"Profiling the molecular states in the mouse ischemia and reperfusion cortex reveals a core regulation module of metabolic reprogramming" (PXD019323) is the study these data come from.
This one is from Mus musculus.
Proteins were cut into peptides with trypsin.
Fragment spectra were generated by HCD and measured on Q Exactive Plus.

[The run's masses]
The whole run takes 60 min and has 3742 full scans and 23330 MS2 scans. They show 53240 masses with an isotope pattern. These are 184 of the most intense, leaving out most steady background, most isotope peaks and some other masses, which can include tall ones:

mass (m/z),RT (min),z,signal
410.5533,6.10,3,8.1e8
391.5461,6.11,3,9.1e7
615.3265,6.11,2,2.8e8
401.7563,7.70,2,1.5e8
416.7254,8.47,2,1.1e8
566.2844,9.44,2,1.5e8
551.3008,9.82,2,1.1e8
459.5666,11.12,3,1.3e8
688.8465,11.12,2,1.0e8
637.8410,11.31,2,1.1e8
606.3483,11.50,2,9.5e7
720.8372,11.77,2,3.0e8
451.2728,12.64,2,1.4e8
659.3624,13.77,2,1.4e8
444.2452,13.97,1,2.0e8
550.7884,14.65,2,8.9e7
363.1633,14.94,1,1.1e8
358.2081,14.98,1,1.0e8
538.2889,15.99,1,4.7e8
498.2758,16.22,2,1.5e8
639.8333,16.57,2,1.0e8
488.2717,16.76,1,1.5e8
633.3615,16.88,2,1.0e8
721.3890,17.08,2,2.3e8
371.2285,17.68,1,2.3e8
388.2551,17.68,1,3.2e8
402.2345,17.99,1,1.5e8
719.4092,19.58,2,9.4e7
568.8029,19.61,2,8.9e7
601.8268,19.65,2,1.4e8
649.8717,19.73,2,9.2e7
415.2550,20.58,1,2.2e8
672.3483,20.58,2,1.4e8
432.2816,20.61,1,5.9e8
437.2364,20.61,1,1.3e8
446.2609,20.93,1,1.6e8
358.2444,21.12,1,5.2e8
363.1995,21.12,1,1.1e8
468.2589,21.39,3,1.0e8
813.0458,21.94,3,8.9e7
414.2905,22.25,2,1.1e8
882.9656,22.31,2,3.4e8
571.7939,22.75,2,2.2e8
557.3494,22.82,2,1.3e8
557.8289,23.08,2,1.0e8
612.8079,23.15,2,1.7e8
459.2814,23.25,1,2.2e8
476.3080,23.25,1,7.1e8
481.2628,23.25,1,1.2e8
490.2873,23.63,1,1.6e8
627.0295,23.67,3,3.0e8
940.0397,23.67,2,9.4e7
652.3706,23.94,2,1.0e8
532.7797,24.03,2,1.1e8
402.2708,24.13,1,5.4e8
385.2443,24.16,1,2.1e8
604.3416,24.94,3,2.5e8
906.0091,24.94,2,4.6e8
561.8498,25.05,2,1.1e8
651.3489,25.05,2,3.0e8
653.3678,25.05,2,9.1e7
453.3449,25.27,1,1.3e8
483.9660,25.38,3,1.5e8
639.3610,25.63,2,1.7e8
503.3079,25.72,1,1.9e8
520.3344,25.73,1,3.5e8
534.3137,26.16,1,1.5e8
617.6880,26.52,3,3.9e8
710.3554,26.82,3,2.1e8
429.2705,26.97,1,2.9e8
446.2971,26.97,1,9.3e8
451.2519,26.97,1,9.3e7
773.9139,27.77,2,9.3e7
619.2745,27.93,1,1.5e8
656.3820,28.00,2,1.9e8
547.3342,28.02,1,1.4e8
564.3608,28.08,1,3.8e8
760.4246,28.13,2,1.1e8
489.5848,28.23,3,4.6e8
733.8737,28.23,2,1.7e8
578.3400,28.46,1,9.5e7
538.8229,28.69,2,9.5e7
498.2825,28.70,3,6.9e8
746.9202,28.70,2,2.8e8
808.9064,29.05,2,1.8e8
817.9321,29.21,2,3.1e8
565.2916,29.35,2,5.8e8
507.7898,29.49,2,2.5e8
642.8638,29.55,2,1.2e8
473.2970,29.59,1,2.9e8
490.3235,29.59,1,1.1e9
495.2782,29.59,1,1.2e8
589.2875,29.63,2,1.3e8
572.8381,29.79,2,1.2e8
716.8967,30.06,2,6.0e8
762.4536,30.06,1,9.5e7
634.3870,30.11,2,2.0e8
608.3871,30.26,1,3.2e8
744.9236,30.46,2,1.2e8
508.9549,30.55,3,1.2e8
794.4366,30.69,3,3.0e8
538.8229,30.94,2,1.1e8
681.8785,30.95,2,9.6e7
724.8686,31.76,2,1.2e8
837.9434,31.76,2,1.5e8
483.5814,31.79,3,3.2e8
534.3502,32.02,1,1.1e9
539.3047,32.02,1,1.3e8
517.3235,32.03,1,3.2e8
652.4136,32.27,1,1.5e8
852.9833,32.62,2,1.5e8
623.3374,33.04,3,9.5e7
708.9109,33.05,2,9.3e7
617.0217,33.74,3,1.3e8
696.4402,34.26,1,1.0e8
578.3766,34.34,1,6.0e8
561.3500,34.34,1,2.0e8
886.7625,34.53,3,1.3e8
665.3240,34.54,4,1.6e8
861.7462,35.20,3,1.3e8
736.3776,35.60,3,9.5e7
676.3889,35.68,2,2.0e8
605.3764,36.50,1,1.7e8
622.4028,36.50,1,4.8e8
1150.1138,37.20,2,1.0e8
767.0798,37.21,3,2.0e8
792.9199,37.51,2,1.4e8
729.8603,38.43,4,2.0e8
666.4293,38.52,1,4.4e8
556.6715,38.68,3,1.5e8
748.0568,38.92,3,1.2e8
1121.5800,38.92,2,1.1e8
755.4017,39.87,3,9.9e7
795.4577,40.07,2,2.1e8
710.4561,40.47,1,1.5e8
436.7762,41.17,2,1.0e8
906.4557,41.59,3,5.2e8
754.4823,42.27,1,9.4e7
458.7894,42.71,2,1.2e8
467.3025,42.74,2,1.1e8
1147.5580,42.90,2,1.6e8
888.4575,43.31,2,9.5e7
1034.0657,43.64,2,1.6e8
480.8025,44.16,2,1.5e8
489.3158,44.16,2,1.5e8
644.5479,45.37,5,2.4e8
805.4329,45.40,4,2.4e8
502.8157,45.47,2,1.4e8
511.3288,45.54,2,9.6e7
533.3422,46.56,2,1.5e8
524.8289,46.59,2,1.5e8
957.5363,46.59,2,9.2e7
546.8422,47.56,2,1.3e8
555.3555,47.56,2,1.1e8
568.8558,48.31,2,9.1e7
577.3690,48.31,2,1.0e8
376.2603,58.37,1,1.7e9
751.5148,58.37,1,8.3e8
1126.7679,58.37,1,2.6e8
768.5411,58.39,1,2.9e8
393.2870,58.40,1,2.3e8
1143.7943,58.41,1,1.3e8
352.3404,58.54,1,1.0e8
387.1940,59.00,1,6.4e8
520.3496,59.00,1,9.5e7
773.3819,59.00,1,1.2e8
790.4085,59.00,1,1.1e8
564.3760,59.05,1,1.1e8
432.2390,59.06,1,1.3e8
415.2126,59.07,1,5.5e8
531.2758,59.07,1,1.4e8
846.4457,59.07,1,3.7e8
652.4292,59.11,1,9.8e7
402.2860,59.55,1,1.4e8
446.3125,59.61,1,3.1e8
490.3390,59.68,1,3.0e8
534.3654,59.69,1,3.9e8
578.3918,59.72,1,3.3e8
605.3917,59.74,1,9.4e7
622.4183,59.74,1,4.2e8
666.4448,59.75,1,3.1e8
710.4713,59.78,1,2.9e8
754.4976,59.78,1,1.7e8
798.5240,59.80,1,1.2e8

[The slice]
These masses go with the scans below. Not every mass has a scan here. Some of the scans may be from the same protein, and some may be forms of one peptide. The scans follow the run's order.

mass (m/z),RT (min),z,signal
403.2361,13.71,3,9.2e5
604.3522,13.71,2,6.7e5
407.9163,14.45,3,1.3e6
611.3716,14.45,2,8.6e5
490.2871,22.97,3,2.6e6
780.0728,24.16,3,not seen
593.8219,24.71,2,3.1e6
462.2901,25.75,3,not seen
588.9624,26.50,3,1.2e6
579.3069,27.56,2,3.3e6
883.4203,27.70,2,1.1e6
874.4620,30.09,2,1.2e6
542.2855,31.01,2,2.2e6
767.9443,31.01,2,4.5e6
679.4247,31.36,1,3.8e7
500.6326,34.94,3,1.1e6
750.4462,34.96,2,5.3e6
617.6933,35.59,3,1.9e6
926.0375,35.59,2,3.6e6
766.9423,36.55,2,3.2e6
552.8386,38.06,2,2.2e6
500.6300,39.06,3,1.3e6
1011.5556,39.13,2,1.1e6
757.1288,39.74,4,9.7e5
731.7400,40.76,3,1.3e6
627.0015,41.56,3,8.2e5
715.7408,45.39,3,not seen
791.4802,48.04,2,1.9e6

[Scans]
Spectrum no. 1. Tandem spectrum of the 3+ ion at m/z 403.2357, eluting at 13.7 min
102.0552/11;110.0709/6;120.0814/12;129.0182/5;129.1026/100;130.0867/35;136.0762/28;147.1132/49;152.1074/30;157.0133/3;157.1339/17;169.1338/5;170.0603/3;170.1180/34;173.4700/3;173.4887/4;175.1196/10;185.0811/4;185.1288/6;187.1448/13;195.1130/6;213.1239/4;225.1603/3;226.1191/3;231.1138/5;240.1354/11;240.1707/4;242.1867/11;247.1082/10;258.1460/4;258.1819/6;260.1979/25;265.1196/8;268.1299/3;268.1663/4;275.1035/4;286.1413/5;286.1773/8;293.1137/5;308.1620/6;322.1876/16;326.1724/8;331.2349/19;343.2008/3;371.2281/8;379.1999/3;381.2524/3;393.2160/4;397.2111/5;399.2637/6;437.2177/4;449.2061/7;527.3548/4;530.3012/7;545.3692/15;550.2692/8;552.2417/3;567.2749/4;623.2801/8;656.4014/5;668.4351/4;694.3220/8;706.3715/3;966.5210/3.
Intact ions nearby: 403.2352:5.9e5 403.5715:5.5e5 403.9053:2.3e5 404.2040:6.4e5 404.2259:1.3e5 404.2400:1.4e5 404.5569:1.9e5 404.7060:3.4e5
Match: LKEYEK(hib)ALK (90%)
From: Mitochondrial fission 1 protein (Fis1, Q9CQ92)
What each peak is:
* 102.0552 = imm(E)
* 129.1026 = y1-H2O+
* 130.0867 = y1-NH3+
* 136.0762 = imm(Y)
* 147.1132 = y1+
* 225.1603 = b2-NH3+
* 242.1867 = b2+
* 260.1979 = y2+
* 331.2349 = y3+
* 371.2281 = b3+
* 399.2637 = int. K(hib)AL
* 527.3548 = y4-H2O+
* 545.3692 = y4+
* 656.4014 = y5-H2O+
* 966.5210 = y7+

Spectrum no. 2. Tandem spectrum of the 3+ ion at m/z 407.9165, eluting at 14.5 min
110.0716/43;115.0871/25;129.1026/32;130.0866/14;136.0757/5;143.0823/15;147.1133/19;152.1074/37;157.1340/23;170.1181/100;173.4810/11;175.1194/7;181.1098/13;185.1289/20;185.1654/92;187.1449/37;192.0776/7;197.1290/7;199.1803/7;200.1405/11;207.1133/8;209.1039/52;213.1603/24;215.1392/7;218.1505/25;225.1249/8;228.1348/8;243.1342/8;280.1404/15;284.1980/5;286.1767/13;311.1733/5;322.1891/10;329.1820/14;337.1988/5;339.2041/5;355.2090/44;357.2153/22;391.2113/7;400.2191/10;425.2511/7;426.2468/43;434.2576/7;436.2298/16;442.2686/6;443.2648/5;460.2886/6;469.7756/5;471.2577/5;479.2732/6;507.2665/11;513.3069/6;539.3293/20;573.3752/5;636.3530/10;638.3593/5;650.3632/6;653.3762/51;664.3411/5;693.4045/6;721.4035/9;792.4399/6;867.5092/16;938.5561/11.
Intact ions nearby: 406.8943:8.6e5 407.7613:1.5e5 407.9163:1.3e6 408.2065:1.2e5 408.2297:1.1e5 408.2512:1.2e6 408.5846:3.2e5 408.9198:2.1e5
Match: VLAAK(hib)NIAHAK (90%)
From: Sodium/myo-inositol cotransporter (Slc5a3, Q9JKZ2)
What each peak is:
* 110.0716 = imm(H)
* 129.1026 = y1-H2O+
* 130.0866 = y1-NH3+
* 147.1133 = y1+
* 185.1654 = a2+
* 200.1405 = y2-H2O+
* 213.1603 = b2+
* 218.1505 = y2+
* 280.1404 = int. AHA
* 284.1980 = b3+
* 322.1891 = int. IAH
* 337.1988 = y3-H2O+
* 355.2090 = y3+
* 357.2153 = int. AAK(hib)
* 400.2191 = int. AK(hib)N
* 426.2468 = y4+
* 434.2576 = y7++
* 436.2298 = int. NIAH
* 442.2686 = int. K(hib)NI
* 469.7756 = y8++
* 471.2577 = int. AAK(hib)N
* 513.3069 = int. AK(hib)NI
* 539.3293 = y5+
* 636.3530 = y6-NH3+
* 653.3762 = y6+
* 867.5092 = y7+

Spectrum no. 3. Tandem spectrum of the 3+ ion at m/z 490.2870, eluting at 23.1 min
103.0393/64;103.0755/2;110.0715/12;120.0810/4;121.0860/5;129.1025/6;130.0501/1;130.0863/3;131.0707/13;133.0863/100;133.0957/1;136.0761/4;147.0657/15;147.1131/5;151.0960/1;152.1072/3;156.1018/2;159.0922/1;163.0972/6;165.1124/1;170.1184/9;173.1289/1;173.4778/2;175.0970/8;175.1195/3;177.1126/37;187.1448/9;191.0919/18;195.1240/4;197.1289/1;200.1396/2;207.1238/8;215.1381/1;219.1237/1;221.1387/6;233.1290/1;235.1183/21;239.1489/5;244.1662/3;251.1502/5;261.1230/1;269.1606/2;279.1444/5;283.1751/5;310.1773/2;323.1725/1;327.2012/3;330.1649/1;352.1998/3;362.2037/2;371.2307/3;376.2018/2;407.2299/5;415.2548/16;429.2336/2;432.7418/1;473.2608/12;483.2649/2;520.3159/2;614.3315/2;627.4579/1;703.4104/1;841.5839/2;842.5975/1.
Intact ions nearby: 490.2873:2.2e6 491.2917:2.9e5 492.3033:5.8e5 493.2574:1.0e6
Match: none found

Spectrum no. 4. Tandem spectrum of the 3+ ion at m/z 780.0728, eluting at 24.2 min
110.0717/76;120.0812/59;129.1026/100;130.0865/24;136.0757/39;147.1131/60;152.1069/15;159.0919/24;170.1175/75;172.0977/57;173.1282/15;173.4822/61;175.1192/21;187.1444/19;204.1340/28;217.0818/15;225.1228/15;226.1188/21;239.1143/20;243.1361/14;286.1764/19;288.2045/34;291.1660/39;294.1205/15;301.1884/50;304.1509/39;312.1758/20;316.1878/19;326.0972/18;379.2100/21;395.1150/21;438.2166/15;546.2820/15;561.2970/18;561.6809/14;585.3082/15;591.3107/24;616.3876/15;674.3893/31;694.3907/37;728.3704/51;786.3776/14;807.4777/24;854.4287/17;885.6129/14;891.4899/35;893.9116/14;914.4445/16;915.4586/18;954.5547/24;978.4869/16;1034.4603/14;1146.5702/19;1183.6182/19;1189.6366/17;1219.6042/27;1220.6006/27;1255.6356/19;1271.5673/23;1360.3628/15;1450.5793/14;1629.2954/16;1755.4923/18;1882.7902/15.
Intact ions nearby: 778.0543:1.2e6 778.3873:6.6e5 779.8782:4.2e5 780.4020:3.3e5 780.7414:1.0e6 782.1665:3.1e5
Match: IQHTK(hib)IFINNEWHNSVSGK (90%)
From: Aldehyde dehydrogenase 1A1 (Aldh1a1, P24549)
What each peak is:
* 110.0717 = imm(H)
* 120.0812 = imm(F)
* 129.1026 = y1-H2O+
* 130.0865 = y1-NH3+
* 147.1131 = y1+
* 159.0919 = imm(W)
* 204.1340 = y2+
* 225.1228 = b2-NH3+
* 291.1660 = y3+
* 379.2100 = b3+
* 591.3107 = y6+
* 694.3907 = b5+
* 728.3704 = y7+
* 807.4777 = b6+
* 914.4445 = y8+
* 954.5547 = b7+
* 1271.5673 = y11+

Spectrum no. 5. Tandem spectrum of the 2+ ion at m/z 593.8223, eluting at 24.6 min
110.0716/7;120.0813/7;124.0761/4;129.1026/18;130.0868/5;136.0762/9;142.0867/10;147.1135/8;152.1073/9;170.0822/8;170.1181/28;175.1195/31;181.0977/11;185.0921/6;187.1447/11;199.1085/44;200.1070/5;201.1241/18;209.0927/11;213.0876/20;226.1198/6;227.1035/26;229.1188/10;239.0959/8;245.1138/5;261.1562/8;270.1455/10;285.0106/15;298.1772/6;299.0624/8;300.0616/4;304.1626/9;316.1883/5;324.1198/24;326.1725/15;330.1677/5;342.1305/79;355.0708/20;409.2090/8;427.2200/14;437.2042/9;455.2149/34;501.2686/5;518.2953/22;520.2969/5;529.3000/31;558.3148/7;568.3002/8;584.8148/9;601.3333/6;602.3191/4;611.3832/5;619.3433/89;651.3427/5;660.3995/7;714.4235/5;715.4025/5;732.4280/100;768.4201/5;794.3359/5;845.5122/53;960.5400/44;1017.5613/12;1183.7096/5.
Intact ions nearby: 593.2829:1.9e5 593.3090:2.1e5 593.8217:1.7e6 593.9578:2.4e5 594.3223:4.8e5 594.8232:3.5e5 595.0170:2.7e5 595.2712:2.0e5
Match: ELSPELK(hib)ER (40%)
From: Neutrophil gelatinase-associated lipocalin (Lcn2, P11672), if the peptide is right
What each peak is:
* 175.1195 = y1+
* 304.1626 = y2+
* 330.1677 = b3+
* 409.2090 = b4-H2O+
* 427.2200 = b4+
* 501.2686 = y3-NH3+
* 518.2953 = y3+
* 520.2969 = y8-H2O++
* 529.3000 = y8++
* 584.8148 = prec-H2O++
* 651.3427 = b6-H2O+

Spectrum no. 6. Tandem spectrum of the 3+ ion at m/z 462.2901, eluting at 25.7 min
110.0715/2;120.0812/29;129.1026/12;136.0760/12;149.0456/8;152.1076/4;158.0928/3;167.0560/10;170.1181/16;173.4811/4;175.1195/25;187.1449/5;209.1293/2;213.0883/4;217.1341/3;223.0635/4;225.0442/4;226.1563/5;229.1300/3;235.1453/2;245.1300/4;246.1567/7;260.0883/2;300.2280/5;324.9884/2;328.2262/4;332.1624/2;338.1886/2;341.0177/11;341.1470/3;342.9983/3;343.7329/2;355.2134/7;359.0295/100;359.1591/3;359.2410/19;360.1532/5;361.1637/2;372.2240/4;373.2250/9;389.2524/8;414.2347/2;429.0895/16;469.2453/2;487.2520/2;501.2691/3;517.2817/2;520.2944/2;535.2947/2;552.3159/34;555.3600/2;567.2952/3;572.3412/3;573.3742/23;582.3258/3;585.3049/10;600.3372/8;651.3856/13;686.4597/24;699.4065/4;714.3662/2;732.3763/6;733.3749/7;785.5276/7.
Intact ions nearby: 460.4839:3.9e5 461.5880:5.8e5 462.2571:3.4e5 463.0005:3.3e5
Match: LKGDSVVLK(hib)IAR (90%)
From: Immunoglobulin superfamily member 8 (Igsf8, Q8R366)
What each peak is:
* 158.0928 = y1-NH3+
* 175.1195 = y1+
* 229.1300 = y2-NH3+
* 246.1567 = y2+
* 260.0883 = int. GDS
* 343.7329 = y5++
* 359.1591 = int. GDSV
* 359.2410 = y3+
* 414.2347 = b4+
* 501.2691 = b5+
* 555.3600 = y4-H2O+
* 572.3412 = y10++
* 573.3742 = y4+
* 582.3258 = b6-H2O+
* 600.3372 = b6+
* 686.4597 = y5+
* 699.4065 = b7+
* 785.5276 = y6+

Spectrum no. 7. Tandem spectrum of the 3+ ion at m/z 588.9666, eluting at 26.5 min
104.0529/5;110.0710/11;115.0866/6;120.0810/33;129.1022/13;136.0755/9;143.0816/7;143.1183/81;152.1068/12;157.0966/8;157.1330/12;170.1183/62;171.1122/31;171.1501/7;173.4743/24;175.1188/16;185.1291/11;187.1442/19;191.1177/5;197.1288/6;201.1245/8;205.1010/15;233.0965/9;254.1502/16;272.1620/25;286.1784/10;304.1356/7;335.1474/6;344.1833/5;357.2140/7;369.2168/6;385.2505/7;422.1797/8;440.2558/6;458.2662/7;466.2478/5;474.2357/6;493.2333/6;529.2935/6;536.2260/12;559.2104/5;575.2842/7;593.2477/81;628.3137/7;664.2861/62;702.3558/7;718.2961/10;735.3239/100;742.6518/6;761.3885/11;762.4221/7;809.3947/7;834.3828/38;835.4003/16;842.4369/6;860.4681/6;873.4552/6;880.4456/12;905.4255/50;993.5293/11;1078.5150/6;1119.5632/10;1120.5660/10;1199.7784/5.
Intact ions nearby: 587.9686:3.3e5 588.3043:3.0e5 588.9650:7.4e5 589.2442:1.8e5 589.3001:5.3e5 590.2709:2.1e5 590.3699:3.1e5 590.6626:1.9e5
Match: GITMATAK(hib)AVAAGNSC(cam)R (90%)
From: Talin-2 (Tln2, Q71LX4) (or a close relative)
What each peak is:
* 104.0529 = imm(M)
* 115.0866 = int. AA-CO
* 143.0816 = int. AA
* 143.1183 = a2+
* 171.1122 = b2+
* 175.1188 = y1+
* 205.1010 = int. TM-CO
* 233.0965 = int. TM
* 254.1502 = b3-H2O+
* 272.1620 = b3+
* 286.1784 = int. AK(hib)
* 335.1474 = y2+
* 357.2140 = int. AK(hib)A
* 422.1797 = y3+
* 466.2478 = b9++
* 474.2357 = b5+
* 536.2260 = y4+
* 575.2842 = b6+
* 593.2477 = y5+
* 628.3137 = b7-H2O+
* 664.2861 = y6+
* 718.2961 = y7-NH3+
* 735.3239 = y7+
* 834.3828 = y8+
* 842.4369 = b8-H2O+
* 860.4681 = b8+
* 905.4255 = y9+
* 1119.5632 = y10+
* 1120.5660 = y10+ isotope

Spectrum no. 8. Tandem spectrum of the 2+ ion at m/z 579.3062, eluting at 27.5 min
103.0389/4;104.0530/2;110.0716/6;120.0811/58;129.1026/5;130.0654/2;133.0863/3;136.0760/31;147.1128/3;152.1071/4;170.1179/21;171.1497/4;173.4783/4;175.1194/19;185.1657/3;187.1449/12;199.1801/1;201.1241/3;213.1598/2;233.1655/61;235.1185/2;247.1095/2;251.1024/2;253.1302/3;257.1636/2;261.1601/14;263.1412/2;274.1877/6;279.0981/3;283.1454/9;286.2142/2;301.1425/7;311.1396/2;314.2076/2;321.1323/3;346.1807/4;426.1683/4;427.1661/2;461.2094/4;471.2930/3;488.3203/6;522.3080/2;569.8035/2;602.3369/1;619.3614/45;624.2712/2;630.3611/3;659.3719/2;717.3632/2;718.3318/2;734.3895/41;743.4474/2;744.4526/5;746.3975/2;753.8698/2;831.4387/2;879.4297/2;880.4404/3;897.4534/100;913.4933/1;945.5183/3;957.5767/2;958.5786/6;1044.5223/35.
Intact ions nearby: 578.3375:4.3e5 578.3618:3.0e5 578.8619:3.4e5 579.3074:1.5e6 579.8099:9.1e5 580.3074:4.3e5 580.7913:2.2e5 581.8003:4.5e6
Match: IFYDMK(hib)VR (90%)
From: Destrin (Dstn, Q9R0P5)
What each peak is:
* 104.0530 = imm(M)
* 120.0811 = imm(F)
* 136.0760 = imm(Y)
* 175.1194 = y1+
* 233.1655 = a2+
* 251.1024 = int. YD-CO
* 257.1636 = y2-NH3+
* 261.1601 = b2+
* 274.1877 = y2+
* 279.0981 = int. YD
* 283.1454 = int. FY-CO
* 286.2142 = int. K(hib)V-CO
* 311.1396 = int. FY
* 314.2076 = int. K(hib)V
* 346.1807 = int. MK(hib)
* 426.1683 = int. FYD
* 461.2094 = int. DMK(hib)
* 471.2930 = y3-NH3+
* 488.3203 = y3+
* 602.3369 = y4-NH3+
* 619.3614 = y4+
* 624.2712 = int. YDMK(hib)
* 717.3632 = y5-NH3+
* 734.3895 = y5+
* 897.4534 = y6+
* 1044.5223 = y7+

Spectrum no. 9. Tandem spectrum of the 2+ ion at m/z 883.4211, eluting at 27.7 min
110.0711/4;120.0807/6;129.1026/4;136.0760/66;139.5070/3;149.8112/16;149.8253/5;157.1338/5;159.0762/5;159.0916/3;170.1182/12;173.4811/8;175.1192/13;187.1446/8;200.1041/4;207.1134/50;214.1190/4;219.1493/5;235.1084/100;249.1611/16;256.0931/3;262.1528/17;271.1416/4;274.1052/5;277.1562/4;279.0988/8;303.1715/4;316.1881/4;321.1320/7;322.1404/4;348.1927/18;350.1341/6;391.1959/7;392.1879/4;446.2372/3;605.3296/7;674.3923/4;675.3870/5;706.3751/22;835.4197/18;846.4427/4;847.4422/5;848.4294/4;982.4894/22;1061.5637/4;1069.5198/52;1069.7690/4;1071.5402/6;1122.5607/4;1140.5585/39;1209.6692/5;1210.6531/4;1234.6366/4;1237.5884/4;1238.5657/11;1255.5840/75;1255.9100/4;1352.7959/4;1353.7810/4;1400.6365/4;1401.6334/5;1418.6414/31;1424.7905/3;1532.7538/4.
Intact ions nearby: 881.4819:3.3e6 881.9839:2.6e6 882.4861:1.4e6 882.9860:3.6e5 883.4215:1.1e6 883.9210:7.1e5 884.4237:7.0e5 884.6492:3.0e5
Match: YALYDASFETK(hib)ESR (90%)
From: Destrin (Dstn, Q9R0P5)
What each peak is:
* 120.0807 = imm(F)
* 136.0760 = imm(Y)
* 159.0762 = int. AS
* 175.1192 = y1+
* 207.1134 = a2+
* 235.1084 = b2+
* 249.1611 = int. LY-CO
* 256.0931 = int. DAS-H2O
* 262.1528 = y2+
* 274.1052 = int. DAS
* 277.1562 = int. LY
* 279.0988 = int. YD
* 316.1881 = int. TK(hib)
* 348.1927 = b3+
* 350.1341 = int. YDA
* 391.1959 = y3+
* 605.3296 = y4+
* 706.3751 = y5+
* 835.4197 = y6+
* 982.4894 = y7+
* 1069.5198 = y8+
* 1140.5585 = y9+
* 1238.5657 = y10-NH3+
* 1255.5840 = y10+
* 1400.6365 = y11-H2O+
* 1401.6334 = y11-NH3+
* 1418.6414 = y11+

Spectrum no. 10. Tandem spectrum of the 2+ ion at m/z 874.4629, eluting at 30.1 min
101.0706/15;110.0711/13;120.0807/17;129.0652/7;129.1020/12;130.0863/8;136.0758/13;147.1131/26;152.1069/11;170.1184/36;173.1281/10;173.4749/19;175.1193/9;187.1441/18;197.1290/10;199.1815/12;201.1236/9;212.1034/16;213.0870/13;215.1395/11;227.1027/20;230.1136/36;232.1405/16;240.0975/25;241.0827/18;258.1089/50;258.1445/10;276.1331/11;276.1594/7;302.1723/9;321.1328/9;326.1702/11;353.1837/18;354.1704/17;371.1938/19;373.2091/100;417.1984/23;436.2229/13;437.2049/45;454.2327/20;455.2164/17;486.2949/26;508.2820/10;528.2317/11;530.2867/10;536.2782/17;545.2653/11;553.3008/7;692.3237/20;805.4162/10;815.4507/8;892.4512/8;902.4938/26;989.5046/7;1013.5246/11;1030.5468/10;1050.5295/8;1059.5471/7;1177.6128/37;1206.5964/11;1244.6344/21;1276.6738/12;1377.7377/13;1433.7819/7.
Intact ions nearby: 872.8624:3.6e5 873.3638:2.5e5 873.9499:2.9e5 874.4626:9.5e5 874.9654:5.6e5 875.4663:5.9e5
Match: QELTVFQSK(hib)DIPEK (90%)
From: Talin-2 (Tln2, Q71LX4)
What each peak is:
* 101.0706 = a1+
* 120.0807 = imm(F)
* 129.1020 = y1-H2O+
* 130.0863 = y1-NH3+
* 147.1131 = y1+
* 173.1281 = int. TV-CO
* 187.1441 = int. LT-CO
* 197.1290 = int. LT-H2O
* 201.1236 = int. TV
* 215.1395 = int. LT
* 227.1027 = int. PE
* 230.1136 = a2+
* 240.0975 = b2-H2O+
* 241.0827 = b2-NH3+
* 258.1089 = b2+
* 258.1445 = y2-H2O+
* 276.1331 = int. FQ
* 276.1594 = y2+
* 302.1723 = int. SK(hib)
* 326.1702 = int. DIP
* 353.1837 = b3-H2O+
* 354.1704 = b3-NH3+
* 371.1938 = b3+
* 373.2091 = y3+
* 417.1984 = int. SK(hib)D
* 454.2327 = b4-H2O+
* 455.2164 = b4-NH3+
* 486.2949 = y4+
* 530.2867 = int. SK(hib)DI
* 553.3008 = b5-H2O+
* 815.4507 = y6+
* 902.4938 = y7+
* 1013.5246 = y8-NH3+
* 1030.5468 = y8+
* 1177.6128 = y9+
* 1244.6344 = b10-H2O+
* 1276.6738 = y10+
* 1377.7377 = y11+

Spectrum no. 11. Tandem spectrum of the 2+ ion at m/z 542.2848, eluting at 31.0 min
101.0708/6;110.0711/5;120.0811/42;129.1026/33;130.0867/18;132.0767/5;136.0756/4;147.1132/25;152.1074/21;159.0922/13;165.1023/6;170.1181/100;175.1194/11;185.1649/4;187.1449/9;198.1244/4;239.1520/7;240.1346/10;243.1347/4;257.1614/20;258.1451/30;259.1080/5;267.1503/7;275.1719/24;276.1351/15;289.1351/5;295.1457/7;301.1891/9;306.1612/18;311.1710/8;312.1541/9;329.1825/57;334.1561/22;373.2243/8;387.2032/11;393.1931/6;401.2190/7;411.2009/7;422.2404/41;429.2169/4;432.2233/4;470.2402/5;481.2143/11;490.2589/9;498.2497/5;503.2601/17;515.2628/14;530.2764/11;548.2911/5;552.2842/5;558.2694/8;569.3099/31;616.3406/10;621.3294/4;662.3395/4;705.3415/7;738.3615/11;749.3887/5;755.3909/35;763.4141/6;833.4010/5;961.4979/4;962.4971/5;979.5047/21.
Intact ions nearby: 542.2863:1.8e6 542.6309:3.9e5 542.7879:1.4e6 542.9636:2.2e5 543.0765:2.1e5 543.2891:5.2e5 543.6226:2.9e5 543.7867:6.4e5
Match: NK(hib)WFFQK (90%)
From: Large ribosomal subunit protein eL27 (Rpl27, P61358)
What each peak is:
* 101.0708 = imm(Q)
* 120.0811 = imm(F)
* 129.1026 = y1-H2O+
* 130.0867 = y1-NH3+
* 147.1132 = y1+
* 159.0922 = imm(W)
* 257.1614 = y2-H2O+
* 258.1451 = y2-NH3+
* 267.1503 = int. FF-CO
* 275.1719 = y2+
* 276.1351 = int. FQ
* 295.1457 = int. FF
* 301.1891 = a2+
* 306.1612 = int. WF-CO
* 311.1710 = b2-H2O+
* 312.1541 = b2-NH3+
* 329.1825 = b2+
* 334.1561 = int. WF
* 373.2243 = int. K(hib)W-CO
* 401.2190 = int. K(hib)W
* 422.2404 = y3+
* 515.2628 = b3+
* 548.2911 = int. K(hib)WF
* 552.2842 = y4-NH3+
* 569.3099 = y4+
* 738.3615 = y5-NH3+
* 755.3909 = y5+

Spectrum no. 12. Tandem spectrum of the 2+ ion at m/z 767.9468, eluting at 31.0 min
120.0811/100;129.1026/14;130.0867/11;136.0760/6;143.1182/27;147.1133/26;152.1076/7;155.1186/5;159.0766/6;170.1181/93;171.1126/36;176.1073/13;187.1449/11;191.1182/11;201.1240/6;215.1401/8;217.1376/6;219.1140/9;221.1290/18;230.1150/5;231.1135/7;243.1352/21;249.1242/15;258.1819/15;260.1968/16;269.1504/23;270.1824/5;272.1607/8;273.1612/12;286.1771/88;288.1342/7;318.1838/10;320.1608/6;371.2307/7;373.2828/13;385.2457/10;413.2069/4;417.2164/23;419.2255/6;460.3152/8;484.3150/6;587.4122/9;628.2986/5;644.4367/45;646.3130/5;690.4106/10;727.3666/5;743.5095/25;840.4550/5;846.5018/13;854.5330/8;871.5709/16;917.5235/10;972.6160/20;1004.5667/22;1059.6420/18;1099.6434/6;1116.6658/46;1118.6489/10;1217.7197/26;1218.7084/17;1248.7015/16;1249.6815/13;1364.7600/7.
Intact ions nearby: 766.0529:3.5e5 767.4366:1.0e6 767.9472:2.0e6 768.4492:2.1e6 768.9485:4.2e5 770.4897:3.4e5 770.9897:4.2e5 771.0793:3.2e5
Match: VAFTGSTQVGK(hib)LIK (90%)
From: Aldehyde dehydrogenase 1A1 (Aldh1a1, P24549)
What each peak is:
* 120.0811 = imm(F)
* 129.1026 = y1-H2O+
* 130.0867 = y1-NH3+
* 143.1182 = a2+
* 147.1133 = y1+
* 159.0766 = int. TG
* 171.1126 = b2+
* 191.1182 = int. AF-CO
* 219.1140 = int. AF
* 221.1290 = int. FT-CO
* 230.1150 = int. TQ
* 231.1135 = int. FT-H2O
* 249.1242 = int. FT
* 260.1968 = y2+
* 272.1607 = int. GK(hib)
* 318.1838 = b3+
* 320.1608 = int. AFT
* 371.2307 = int. VGK(hib)
* 373.2828 = y3+
* 385.2457 = int. GK(hib)L
* 419.2255 = b4+
* 484.3150 = int. VGK(hib)L
* 587.4122 = y4+
* 644.4367 = y5+
* 646.3130 = b7-H2O+
* 743.5095 = y6+
* 854.5330 = y7-NH3+
* 871.5709 = y7+
* 972.6160 = y8+
* 1059.6420 = y9+
* 1099.6434 = y10-NH3+
* 1116.6658 = y10+
* 1217.7197 = y11+
* 1364.7600 = y12+

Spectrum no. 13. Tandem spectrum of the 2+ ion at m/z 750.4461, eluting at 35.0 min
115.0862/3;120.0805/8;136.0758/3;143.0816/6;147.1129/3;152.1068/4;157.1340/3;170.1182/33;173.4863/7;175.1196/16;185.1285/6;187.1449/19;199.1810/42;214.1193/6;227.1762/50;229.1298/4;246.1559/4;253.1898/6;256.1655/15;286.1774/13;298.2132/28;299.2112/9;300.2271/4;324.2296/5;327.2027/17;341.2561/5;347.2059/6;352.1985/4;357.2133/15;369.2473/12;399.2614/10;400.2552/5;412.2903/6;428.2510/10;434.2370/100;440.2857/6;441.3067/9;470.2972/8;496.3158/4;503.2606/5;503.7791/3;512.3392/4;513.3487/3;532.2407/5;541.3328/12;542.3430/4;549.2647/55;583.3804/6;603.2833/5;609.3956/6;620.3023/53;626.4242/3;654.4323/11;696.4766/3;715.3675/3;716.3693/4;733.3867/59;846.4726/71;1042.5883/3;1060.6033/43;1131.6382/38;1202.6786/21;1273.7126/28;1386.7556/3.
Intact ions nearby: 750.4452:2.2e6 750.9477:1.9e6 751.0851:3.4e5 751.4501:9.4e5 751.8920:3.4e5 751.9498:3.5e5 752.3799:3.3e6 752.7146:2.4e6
Match: LLAAAK(hib)LLADSTAR (90%)
From: Talin-2 (Tln2, Q71LX4)
What each peak is:
* 115.0862 = int. AA-CO
* 143.0816 = int. AA
* 157.1340 = int. LA-CO
* 175.1196 = y1+
* 185.1285 = int. LA
* 199.1810 = a2+
* 214.1193 = int. AAA
* 227.1762 = b2+
* 229.1298 = y2-NH3+
* 246.1559 = y2+
* 256.1655 = int. LAA
* 286.1774 = int. AK(hib)
* 298.2132 = b3+
* 327.2027 = int. LAAA
* 341.2561 = a4+
* 347.2059 = y3+
* 357.2133 = int. AAK(hib)
* 369.2473 = b4+
* 399.2614 = int. AK(hib)L
* 412.2903 = a5+
* 428.2510 = int. AAAK(hib)
* 434.2370 = y4+
* 440.2857 = b5+
* 441.3067 = int. K(hib)LL
* 470.2972 = int. AAK(hib)L
* 532.2407 = y5-NH3+
* 549.2647 = y5+
* 620.3023 = y6+
* 733.3867 = y7+
* 846.4726 = y8+
* 1042.5883 = y9-H2O+
* 1060.6033 = y9+
* 1131.6382 = y10+
* 1202.6786 = y11+
* 1273.7126 = y12+

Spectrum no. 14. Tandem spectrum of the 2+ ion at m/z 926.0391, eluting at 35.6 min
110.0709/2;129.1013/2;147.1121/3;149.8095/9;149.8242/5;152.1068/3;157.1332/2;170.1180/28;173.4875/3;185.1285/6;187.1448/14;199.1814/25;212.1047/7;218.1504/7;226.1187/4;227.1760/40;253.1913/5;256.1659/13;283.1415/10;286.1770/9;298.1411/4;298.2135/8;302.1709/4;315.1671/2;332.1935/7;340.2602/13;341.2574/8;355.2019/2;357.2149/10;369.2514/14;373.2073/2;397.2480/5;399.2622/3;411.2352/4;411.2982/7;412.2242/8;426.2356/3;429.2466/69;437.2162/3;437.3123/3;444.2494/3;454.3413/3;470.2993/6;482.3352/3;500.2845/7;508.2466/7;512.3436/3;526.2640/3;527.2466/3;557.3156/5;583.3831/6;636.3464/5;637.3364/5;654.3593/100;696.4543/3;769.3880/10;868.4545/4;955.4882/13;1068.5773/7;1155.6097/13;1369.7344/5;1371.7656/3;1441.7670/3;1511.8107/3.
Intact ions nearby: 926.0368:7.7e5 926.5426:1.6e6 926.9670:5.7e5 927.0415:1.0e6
Match: LLLAAK(hib)SLSVDPGAPNAK (90%)
From: Talin-2 (Tln2, Q71LX4)
What each peak is:
* 129.1013 = y1-H2O+
* 147.1121 = y1+
* 157.1332 = int. LA-CO
* 185.1285 = int. LA
* 199.1814 = a2+
* 212.1047 = int. PN
* 218.1504 = y2+
* 226.1187 = int. PGA
* 227.1760 = b2+
* 256.1659 = int. LAA
* 283.1415 = int. APN
* 286.1770 = int. AK(hib)
* 298.2135 = int. LLA
* 302.1709 = int. K(hib)S
* 315.1671 = y3-NH3+
* 332.1935 = y3+
* 340.2602 = b3+
* 357.2149 = int. AAK(hib)
* 369.2514 = int. LLAA
* 373.2073 = int. AK(hib)S
* 411.2352 = y4-H2O+
* 411.2982 = b4+
* 412.2242 = y4-NH3+
* 429.2466 = y4+
* 437.2162 = int. PGAPN
* 444.2494 = int. AAK(hib)S
* 454.3413 = a5+
* 470.2993 = int. LAAK(hib)
* 482.3352 = b5+
* 500.2845 = y5+
* 637.3364 = y7-NH3+
* 654.3593 = y7+
* 769.3880 = y8+
* 868.4545 = y9+
* 955.4882 = y10+
* 1068.5773 = y11+
* 1155.6097 = y12+
* 1369.7344 = y13+
* 1511.8107 = y15+

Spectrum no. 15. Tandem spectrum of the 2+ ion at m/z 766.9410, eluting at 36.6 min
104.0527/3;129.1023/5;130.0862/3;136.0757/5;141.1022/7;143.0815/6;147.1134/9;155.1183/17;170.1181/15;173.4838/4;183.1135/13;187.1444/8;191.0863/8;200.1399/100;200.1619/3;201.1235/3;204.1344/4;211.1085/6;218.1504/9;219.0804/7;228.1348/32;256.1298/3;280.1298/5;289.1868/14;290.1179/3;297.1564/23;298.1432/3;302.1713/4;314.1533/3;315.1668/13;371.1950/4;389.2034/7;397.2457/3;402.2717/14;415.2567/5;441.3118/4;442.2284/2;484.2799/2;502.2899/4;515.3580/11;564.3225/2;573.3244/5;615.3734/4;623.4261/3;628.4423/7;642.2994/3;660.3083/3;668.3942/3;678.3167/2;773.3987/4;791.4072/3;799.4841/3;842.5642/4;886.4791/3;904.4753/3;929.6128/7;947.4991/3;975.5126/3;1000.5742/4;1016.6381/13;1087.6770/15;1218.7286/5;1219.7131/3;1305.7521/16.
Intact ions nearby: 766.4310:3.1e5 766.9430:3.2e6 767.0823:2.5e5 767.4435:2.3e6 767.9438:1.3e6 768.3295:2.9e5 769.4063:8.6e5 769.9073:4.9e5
Match: NISMASSK(hib)LLLAAK (90%)
From: Talin-2 (Tln2, Q71LX4)
What each peak is:
* 104.0527 = imm(M)
* 129.1023 = y1-H2O+
* 130.0862 = y1-NH3+
* 143.0815 = int. AA
* 147.1134 = y1+
* 191.0863 = int. SM-CO
* 200.1399 = a2+
* 201.1235 = y2-NH3+
* 211.1085 = b2-NH3+
* 218.1504 = y2+
* 219.0804 = int. SM
* 228.1348 = b2+
* 289.1868 = y3+
* 290.1179 = int. SMA
* 297.1564 = b3-H2O+
* 298.1432 = b3-NH3+
* 302.1713 = int. SK(hib)
* 315.1668 = b3+
* 371.1950 = int. SSK(hib)-H2O
* 389.2034 = int. SSK(hib)
* 397.2457 = int. SK(hib)L-H2O
* 402.2717 = y4+
* 415.2567 = int. SK(hib)L
* 441.3118 = int. K(hib)LL
* 502.2899 = int. SSK(hib)L
* 515.3580 = y5+
* 628.4423 = y6+
* 842.5642 = y7+
* 929.6128 = y8+
* 1016.6381 = y9+
* 1087.6770 = y10+
* 1218.7286 = y11+
* 1305.7521 = y12+

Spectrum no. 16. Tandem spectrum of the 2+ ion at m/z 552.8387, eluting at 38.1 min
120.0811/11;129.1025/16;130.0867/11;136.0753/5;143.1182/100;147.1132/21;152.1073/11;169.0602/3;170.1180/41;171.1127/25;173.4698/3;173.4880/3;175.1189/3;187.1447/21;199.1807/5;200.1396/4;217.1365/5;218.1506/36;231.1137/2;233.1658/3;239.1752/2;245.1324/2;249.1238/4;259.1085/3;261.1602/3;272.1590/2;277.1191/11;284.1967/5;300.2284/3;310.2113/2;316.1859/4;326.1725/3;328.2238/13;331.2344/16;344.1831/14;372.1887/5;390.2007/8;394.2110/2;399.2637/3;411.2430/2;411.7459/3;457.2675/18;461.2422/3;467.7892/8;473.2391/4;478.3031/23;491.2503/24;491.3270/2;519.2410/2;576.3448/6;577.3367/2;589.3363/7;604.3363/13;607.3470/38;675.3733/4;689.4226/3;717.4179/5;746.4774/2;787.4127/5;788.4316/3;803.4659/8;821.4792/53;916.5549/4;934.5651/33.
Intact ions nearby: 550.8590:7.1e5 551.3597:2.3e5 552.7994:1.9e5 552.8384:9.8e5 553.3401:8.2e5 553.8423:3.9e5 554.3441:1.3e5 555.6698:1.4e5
Match: K(hib)LELFGLAK (85%)
From: MHC class II antigen D (H2-D1, A0A2Z4T3Q6)
What each peak is:
* 120.0811 = imm(F)
* 129.1025 = y1-H2O+
* 130.0867 = y1-NH3+
* 147.1132 = y1+
* 187.1447 = a1+
* 200.1396 = y2-H2O+
* 218.1506 = y2+
* 300.2284 = a2+
* 310.2113 = b2-H2O+
* 328.2238 = b2+
* 331.2344 = y3+
* 390.2007 = int. ELF
* 457.2675 = b3+
* 689.4226 = a5+
* 717.4179 = b5+

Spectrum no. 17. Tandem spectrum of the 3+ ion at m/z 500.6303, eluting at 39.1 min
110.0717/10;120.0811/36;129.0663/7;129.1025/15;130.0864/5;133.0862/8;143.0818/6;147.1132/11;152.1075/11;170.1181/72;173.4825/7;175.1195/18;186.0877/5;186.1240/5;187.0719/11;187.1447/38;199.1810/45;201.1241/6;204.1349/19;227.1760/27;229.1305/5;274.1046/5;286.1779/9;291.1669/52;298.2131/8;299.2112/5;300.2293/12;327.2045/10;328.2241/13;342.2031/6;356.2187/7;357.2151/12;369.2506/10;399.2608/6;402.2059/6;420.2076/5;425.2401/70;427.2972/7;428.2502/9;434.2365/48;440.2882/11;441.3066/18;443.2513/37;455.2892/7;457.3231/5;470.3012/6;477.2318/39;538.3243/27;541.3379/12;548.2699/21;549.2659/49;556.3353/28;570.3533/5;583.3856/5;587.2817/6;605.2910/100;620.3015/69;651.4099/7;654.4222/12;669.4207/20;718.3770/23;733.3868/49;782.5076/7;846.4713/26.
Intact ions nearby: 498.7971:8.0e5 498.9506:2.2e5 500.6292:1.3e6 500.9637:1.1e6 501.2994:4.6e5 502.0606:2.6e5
Same neutral mass as scan 13, at another charge, but 4 min later. The peaks in common include scan 13's b4+, b5+, y1+, y4+, y5+, y6+, y7+ and y8+.
Match: LLAAAK(hib)LLADSTAR (90%)
From: Talin-2 (Tln2, Q71LX4)
What each peak is:
* 175.1195 = y1+
* 199.1810 = a2+
* 227.1760 = b2+
* 229.1305 = y2-NH3+
* 274.1046 = int. ADS
* 298.2131 = b3+
* 327.2045 = int. LAAA
* 357.2151 = int. AAK(hib)
* 369.2506 = b4+
* 399.2608 = int. AK(hib)L
* 425.2401 = y12+++
* 428.2502 = int. AAAK(hib)
* 434.2365 = y4+
* 440.2882 = b5+
* 441.3066 = int. K(hib)LL
* 470.3012 = int. AAK(hib)L
* 549.2659 = y5+
* 620.3015 = y6+
* 654.4222 = b6+
* 733.3868 = y7+
* 846.4713 = y8+

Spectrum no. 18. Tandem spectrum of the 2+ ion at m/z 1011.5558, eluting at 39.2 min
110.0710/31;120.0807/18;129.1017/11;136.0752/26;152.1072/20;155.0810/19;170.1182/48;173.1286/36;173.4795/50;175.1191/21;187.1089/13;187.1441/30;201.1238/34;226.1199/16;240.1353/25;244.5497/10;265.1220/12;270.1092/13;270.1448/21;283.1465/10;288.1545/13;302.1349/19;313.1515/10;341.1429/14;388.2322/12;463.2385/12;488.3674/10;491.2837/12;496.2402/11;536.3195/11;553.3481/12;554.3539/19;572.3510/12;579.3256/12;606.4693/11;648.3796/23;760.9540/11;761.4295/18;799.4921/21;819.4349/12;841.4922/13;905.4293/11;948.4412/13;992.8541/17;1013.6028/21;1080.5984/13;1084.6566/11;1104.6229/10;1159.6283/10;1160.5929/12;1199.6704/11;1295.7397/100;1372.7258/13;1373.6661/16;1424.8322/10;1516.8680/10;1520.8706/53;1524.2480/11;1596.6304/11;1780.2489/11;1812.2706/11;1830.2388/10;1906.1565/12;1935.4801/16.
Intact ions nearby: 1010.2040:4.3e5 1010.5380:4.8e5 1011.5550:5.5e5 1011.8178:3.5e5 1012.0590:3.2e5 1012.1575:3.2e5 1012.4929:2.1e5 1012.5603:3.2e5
Match: SLSVDPGAPNAK(hib)NLLAAAAR (90%)
From: Talin-2 (Tln2, Q71LX4)
What each peak is:
* 173.1286 = a2+
* 175.1191 = y1+
* 201.1238 = b2+
* 226.1199 = int. PGA
* 270.1092 = int. DPG
* 270.1448 = b3-H2O+
* 288.1545 = b3+
* 302.1349 = int. SVD
* 388.2322 = y4+
* 572.3510 = y6+
* 648.3796 = y12++
* 799.4921 = y8+
* 1013.6028 = y9+
* 1084.6566 = y10+
* 1295.7397 = y12+
* 1520.8706 = y15+

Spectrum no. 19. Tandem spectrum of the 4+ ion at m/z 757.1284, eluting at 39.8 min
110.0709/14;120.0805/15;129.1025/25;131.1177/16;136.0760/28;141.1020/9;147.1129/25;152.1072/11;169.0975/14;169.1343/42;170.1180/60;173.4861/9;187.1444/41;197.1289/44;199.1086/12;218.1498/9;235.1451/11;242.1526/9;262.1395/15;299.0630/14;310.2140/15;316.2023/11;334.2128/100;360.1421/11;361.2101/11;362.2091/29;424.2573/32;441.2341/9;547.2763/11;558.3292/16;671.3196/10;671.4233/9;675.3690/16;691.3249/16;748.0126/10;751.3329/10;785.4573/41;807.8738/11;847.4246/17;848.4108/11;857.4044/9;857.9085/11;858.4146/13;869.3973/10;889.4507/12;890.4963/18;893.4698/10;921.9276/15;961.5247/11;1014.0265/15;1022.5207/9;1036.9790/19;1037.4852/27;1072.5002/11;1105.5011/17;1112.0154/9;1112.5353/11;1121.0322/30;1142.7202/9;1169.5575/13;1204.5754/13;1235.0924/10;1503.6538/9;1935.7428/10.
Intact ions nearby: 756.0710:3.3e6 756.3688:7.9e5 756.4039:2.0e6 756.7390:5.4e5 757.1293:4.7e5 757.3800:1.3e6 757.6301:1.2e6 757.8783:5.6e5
Match: K(hib)FPVLNPATEEVIC(cam)HVEEGDKADVDK (90%)
From: Aldehyde dehydrogenase 1A1 (Aldh1a1, P24549) (or a close relative)
What each peak is:
* 110.0709 = imm(H)
* 120.0805 = imm(F)
* 129.1025 = y1-H2O+
* 141.1020 = int. PA-CO
* 147.1129 = y1+
* 169.0975 = int. PA
* 169.1343 = int. PV-CO
* 187.1444 = a1+
* 197.1289 = int. PV
* 262.1395 = y2+
* 310.2140 = int. PVL
* 334.2128 = a2+
* 360.1421 = int. TEE
* 361.2101 = y3+
* 362.2091 = b2+
* 424.2573 = int. PVLN
* 547.2763 = y5+
* 558.3292 = b4+
* 671.3196 = y12++
* 671.4233 = b5+
* 675.3690 = y6+
* 751.3329 = y13++
* 785.4573 = b6+
* 807.8738 = y14++
* 847.4246 = y8+
* 848.4108 = y15-H2O++
* 857.4044 = y15++
* 857.9085 = y15++ isotope
* 858.4146 = y15++ 2nd isotope
* 921.9276 = y16++
* 1036.9790 = y18++
* 1037.4852 = y18++ isotope
* 1072.5002 = y19++
* 1105.5011 = y10+
* 1112.0154 = y20-H2O++
* 1121.0322 = y20++
* 1204.5754 = y11+

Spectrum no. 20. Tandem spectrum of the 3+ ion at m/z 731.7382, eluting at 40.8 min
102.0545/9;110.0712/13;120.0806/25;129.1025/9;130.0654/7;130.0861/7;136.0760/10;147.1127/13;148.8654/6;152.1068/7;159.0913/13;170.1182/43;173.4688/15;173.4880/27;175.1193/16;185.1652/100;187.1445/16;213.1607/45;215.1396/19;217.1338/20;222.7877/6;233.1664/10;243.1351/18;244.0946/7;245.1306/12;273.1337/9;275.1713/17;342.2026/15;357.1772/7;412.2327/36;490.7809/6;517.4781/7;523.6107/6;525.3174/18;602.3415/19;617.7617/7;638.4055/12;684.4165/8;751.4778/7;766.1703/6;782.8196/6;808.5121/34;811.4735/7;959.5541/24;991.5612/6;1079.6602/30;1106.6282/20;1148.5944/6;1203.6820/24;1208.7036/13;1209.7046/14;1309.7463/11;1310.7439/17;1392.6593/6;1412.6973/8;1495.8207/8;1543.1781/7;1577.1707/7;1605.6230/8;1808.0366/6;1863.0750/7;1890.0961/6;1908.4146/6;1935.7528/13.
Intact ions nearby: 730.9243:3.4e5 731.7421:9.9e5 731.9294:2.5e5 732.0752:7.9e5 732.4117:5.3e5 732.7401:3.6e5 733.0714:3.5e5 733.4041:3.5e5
Match: VIELENWTEGK(hib)GLIIHGAK (90%)
From: Ethylmalonyl-CoA decarboxylase (Echdc1, Q9D9V3)
What each peak is:
* 102.0545 = imm(E)
* 110.0712 = imm(H)
* 129.1025 = y1-H2O+
* 130.0861 = y1-NH3+
* 147.1127 = y1+
* 159.0913 = imm(W)
* 185.1652 = a2+
* 213.1607 = b2+
* 215.1396 = int. IE-CO
* 243.1351 = int. IE
* 244.0946 = int. EN
* 275.1713 = y3+
* 342.2026 = b3+
* 357.1772 = int. LEN
* 412.2327 = y4+
* 525.3174 = y5+
* 638.4055 = y6+
* 751.4778 = y7+
* 808.5121 = y8+
* 1079.6602 = y10+
* 1208.7036 = y11+
* 1209.7046 = y11+ isotope
* 1309.7463 = y12+
* 1310.7439 = y12+ isotope
* 1495.8207 = y13+

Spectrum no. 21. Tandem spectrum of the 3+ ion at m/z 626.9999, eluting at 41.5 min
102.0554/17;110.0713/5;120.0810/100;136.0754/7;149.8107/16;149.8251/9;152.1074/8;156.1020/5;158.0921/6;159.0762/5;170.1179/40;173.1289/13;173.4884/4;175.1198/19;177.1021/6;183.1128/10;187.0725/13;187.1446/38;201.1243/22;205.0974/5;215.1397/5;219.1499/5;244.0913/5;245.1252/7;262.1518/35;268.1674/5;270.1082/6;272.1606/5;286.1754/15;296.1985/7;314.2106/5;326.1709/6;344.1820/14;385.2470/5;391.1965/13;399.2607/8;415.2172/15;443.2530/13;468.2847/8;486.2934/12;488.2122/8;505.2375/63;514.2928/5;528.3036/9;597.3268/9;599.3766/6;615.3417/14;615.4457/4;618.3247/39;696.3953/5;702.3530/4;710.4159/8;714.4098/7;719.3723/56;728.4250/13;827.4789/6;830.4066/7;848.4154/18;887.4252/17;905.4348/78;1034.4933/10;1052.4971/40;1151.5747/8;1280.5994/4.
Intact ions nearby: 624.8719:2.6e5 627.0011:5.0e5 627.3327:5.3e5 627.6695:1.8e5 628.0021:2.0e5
Match: ISLAK(hib)EVFGETLNESR (90%)
From: BTB/POZ domain-containing protein KCTD16 (Kctd16, Q5DTY9)
What each peak is:
* 102.0554 = imm(E)
* 120.0810 = imm(F)
* 158.0921 = y1-NH3+
* 159.0762 = int. GE-CO
* 173.1289 = a2+
* 175.1198 = y1+
* 177.1021 = int. FG-CO
* 183.1128 = b2-H2O+
* 187.0725 = int. GE
* 187.1446 = int. TL-CO
* 201.1243 = b2+
* 205.0974 = int. FG
* 215.1397 = int. TL
* 245.1252 = y2-NH3+
* 262.1518 = y2+
* 272.1606 = int. SLA
* 286.1754 = int. AK(hib)
* 296.1985 = b3-H2O+
* 314.2106 = b3+
* 326.1709 = int. K(hib)E-H2O
* 344.1820 = int. K(hib)E
* 385.2470 = b4+
* 391.1965 = y3+
* 399.2607 = int. LAK(hib)
* 443.2530 = int. K(hib)EV
* 486.2934 = int. SLAK(hib)
* 488.2122 = y4-NH3+
* 505.2375 = y4+
* 514.2928 = int. AK(hib)EV
* 528.3036 = int. LAK(hib)E
* 599.3766 = b5+
* 618.3247 = y5+
* 702.3530 = y6-NH3+
* 710.4159 = b6-H2O+
* 719.3723 = y6+
* 728.4250 = b6+
* 830.4066 = y7-H2O+
* 848.4154 = y7+
* 887.4252 = y8-H2O+
* 905.4348 = y8+
* 1034.4933 = y9-H2O+
* 1052.4971 = y9+
* 1151.5747 = y10+

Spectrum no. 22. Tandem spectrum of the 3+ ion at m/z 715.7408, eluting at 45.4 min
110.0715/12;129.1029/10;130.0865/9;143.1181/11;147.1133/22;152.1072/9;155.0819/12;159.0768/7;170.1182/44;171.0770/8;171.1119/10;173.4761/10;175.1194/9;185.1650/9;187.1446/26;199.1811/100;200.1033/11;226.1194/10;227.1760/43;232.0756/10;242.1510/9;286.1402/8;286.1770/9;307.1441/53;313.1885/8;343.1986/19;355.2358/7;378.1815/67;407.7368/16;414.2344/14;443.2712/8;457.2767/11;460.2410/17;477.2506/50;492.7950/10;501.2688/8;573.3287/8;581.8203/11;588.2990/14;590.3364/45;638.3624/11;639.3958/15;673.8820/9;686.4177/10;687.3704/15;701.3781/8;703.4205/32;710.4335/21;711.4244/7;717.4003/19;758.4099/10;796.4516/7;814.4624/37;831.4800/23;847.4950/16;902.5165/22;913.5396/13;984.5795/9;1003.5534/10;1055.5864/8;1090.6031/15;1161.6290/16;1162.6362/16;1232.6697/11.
Match: LISSAK(hib)QVAASTAQLLVAC(cam)K (85%)
From: Talin-2 (Tln2, Q71LX4) (or a close relative)
What each peak is:
* 129.1029 = y1-H2O+
* 130.0865 = y1-NH3+
* 143.1181 = int. VA-CO
* 147.1133 = y1+
* 159.0768 = int. SA
* 171.1119 = int. VA
* 199.1811 = a2+
* 200.1033 = int. AQ
* 227.1760 = b2+
* 232.0756 = int. AC(cam)
* 242.1510 = int. QL
* 286.1770 = int. AK(hib)
* 307.1441 = y2+
* 313.1885 = int. AQL
* 343.1986 = int. K(hib)Q
* 355.2358 = int. QLL
* 378.1815 = y3+
* 407.7368 = b7++
* 414.2344 = int. AK(hib)Q
* 457.2767 = b8++
* 460.2410 = int. SSAK(hib)
* 477.2506 = y4+
* 492.7950 = b9++
* 501.2688 = int. SAK(hib)Q
* 590.3364 = y5+
* 686.4177 = b6+
* 703.4205 = y6+
* 796.4516 = b7-H2O+
* 814.4624 = b7+
* 831.4800 = y7+
* 902.5165 = y8+
* 913.5396 = b8+
* 984.5795 = b9+
* 1003.5534 = y9+
* 1090.6031 = y10+
* 1161.6290 = y11+
* 1162.6362 = y11+ isotope
* 1232.6697 = y12+

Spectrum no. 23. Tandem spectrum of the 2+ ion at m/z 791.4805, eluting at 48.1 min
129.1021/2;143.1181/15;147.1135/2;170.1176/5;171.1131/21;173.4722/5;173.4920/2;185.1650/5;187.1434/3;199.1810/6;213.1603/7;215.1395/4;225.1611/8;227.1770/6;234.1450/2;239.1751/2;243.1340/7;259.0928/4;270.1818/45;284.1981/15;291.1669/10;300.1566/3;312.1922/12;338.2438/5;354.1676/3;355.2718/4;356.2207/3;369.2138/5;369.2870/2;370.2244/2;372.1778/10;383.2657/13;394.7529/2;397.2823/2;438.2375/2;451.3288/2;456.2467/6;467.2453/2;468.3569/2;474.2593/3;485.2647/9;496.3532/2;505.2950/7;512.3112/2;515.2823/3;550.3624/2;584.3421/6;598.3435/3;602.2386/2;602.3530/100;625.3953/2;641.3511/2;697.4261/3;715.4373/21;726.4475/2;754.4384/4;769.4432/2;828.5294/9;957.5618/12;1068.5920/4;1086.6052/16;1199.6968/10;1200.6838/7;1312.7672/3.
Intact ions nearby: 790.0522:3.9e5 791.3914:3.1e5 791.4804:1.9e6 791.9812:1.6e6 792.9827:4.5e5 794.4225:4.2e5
Match: GIVLLEELLPK(hib)GSK (90%)
From: Mitochondrial fission 1 protein (Fis1, Q9CQ92)
What each peak is:
* 129.1021 = y1-H2O+
* 143.1181 = a2+
* 147.1135 = y1+
* 171.1131 = b2+
* 185.1650 = int. IV-CO
* 199.1810 = int. LL-CO
* 213.1603 = int. IV
* 215.1395 = int. LE-CO
* 227.1770 = int. LL
* 234.1450 = y2+
* 243.1340 = int. LE
* 259.0928 = int. EE
* 270.1818 = b3+
* 284.1981 = int. PK(hib)-CO
* 291.1669 = y3+
* 312.1922 = int. PK(hib)
* 354.1676 = int. LEE-H2O
* 355.2718 = a4+
* 356.2207 = int. LLE
* 369.2138 = int. PK(hib)G
* 372.1778 = int. LEE
* 383.2657 = b4+
* 456.2467 = int. PK(hib)GS
* 468.3569 = a5+
* 485.2647 = int. LLEE
* 496.3532 = b5+
* 505.2950 = y4+
* 584.3421 = y5-H2O+
* 602.3530 = y5+
* 625.3953 = b6+
* 697.4261 = y6-H2O+
* 715.4373 = y6+
* 754.4384 = b7+
* 828.5294 = y7+
* 957.5618 = y8+
* 1068.5920 = y9-H2O+
* 1086.6052 = y9+
* 1199.6968 = y10+
* 1312.7672 = y11+

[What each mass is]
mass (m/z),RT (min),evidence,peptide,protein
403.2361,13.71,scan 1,LKEYEK(hib)ALK,Fis1
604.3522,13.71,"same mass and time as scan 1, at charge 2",LKEYEK(hib)ALK,Fis1
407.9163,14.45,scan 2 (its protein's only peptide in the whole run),VLAAK(hib)NIAHAK,Slc5a3 (rests on one peptide)
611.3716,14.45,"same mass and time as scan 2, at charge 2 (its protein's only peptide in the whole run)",VLAAK(hib)NIAHAK,Slc5a3 (rests on one peptide)
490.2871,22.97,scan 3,unlabelled,-
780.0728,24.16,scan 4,IQHTK(hib)IFINNEWHNSVSGK,Aldh1a1
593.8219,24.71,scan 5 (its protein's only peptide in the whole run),ELSPELK(hib)ER (only a guess),"Lcn2, if the peptide is right (rests on one peptide)"
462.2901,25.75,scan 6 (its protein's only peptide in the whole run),LKGDSVVLK(hib)IAR,Igsf8 (rests on one peptide)
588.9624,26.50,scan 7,GITMATAK(hib)AVAAGNSC(cam)R,Tln2 (or a close relative)
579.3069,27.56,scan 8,IFYDMK(hib)VR,Dstn
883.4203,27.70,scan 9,YALYDASFETK(hib)ESR,Dstn
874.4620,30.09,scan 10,QELTVFQSK(hib)DIPEK,Tln2
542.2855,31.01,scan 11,NK(hib)WFFQK,Rpl27
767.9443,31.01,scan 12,VAFTGSTQVGK(hib)LIK,Aldh1a1
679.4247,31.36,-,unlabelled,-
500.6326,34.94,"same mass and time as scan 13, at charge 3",LLAAAK(hib)LLADSTAR,Tln2
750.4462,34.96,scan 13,LLAAAK(hib)LLADSTAR,Tln2
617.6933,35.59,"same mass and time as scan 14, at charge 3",LLLAAK(hib)SLSVDPGAPNAK,Tln2
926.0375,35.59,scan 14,LLLAAK(hib)SLSVDPGAPNAK,Tln2
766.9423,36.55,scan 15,NISMASSK(hib)LLLAAK,Tln2
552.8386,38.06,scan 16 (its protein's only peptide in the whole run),K(hib)LELFGLAK,H2-D1 (rests on one peptide)
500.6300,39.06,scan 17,LLAAAK(hib)LLADSTAR,Tln2
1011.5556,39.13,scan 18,SLSVDPGAPNAK(hib)NLLAAAAR,Tln2
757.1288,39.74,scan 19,K(hib)FPVLNPATEEVIC(cam)HVEEGDKADVDK,Aldh1a1 (or a close relative)
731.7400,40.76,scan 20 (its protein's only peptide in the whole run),VIELENWTEGK(hib)GLIIHGAK,Echdc1 (rests on one peptide)
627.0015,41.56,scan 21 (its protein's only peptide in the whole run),ISLAK(hib)EVFGETLNESR,Kctd16 (rests on one peptide)
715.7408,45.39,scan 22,LISSAK(hib)QVAASTAQLLVAC(cam)K,Tln2 (or a close relative)
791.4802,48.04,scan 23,GIVLLEELLPK(hib)GSK,Fis1

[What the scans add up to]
- Scans 1 and 23: 2 peptides of Mitochondrial fission 1 protein (Fis1, Q9CQ92). These scans cover residues 54-67 and 84-92 of its 152 residues.
- Scans 4, 12 and 19: 3 peptides of Aldehyde dehydrogenase 1A1 (Aldh1a1, P24549). These scans cover residues 18-62 and 242-255 of its 501 residues. 1 of the peptides could also come from a close relative.
- Scans 7, 10, 13, 14, 15, 17, 18 and 22: 7 peptides of Talin-2 (Tln2, Q71LX4). These scans cover residues 860-873, 1310-1343, 2067-2080, 2093-2109 and 2336-2355 of its 2375 residues. 2 of the peptides could also come from a close relative.
- Scans 8 and 9: 2 peptides of Destrin (Dstn, Q9R0P5). These scans cover residues 14-21 and 82-95 of its 165 residues.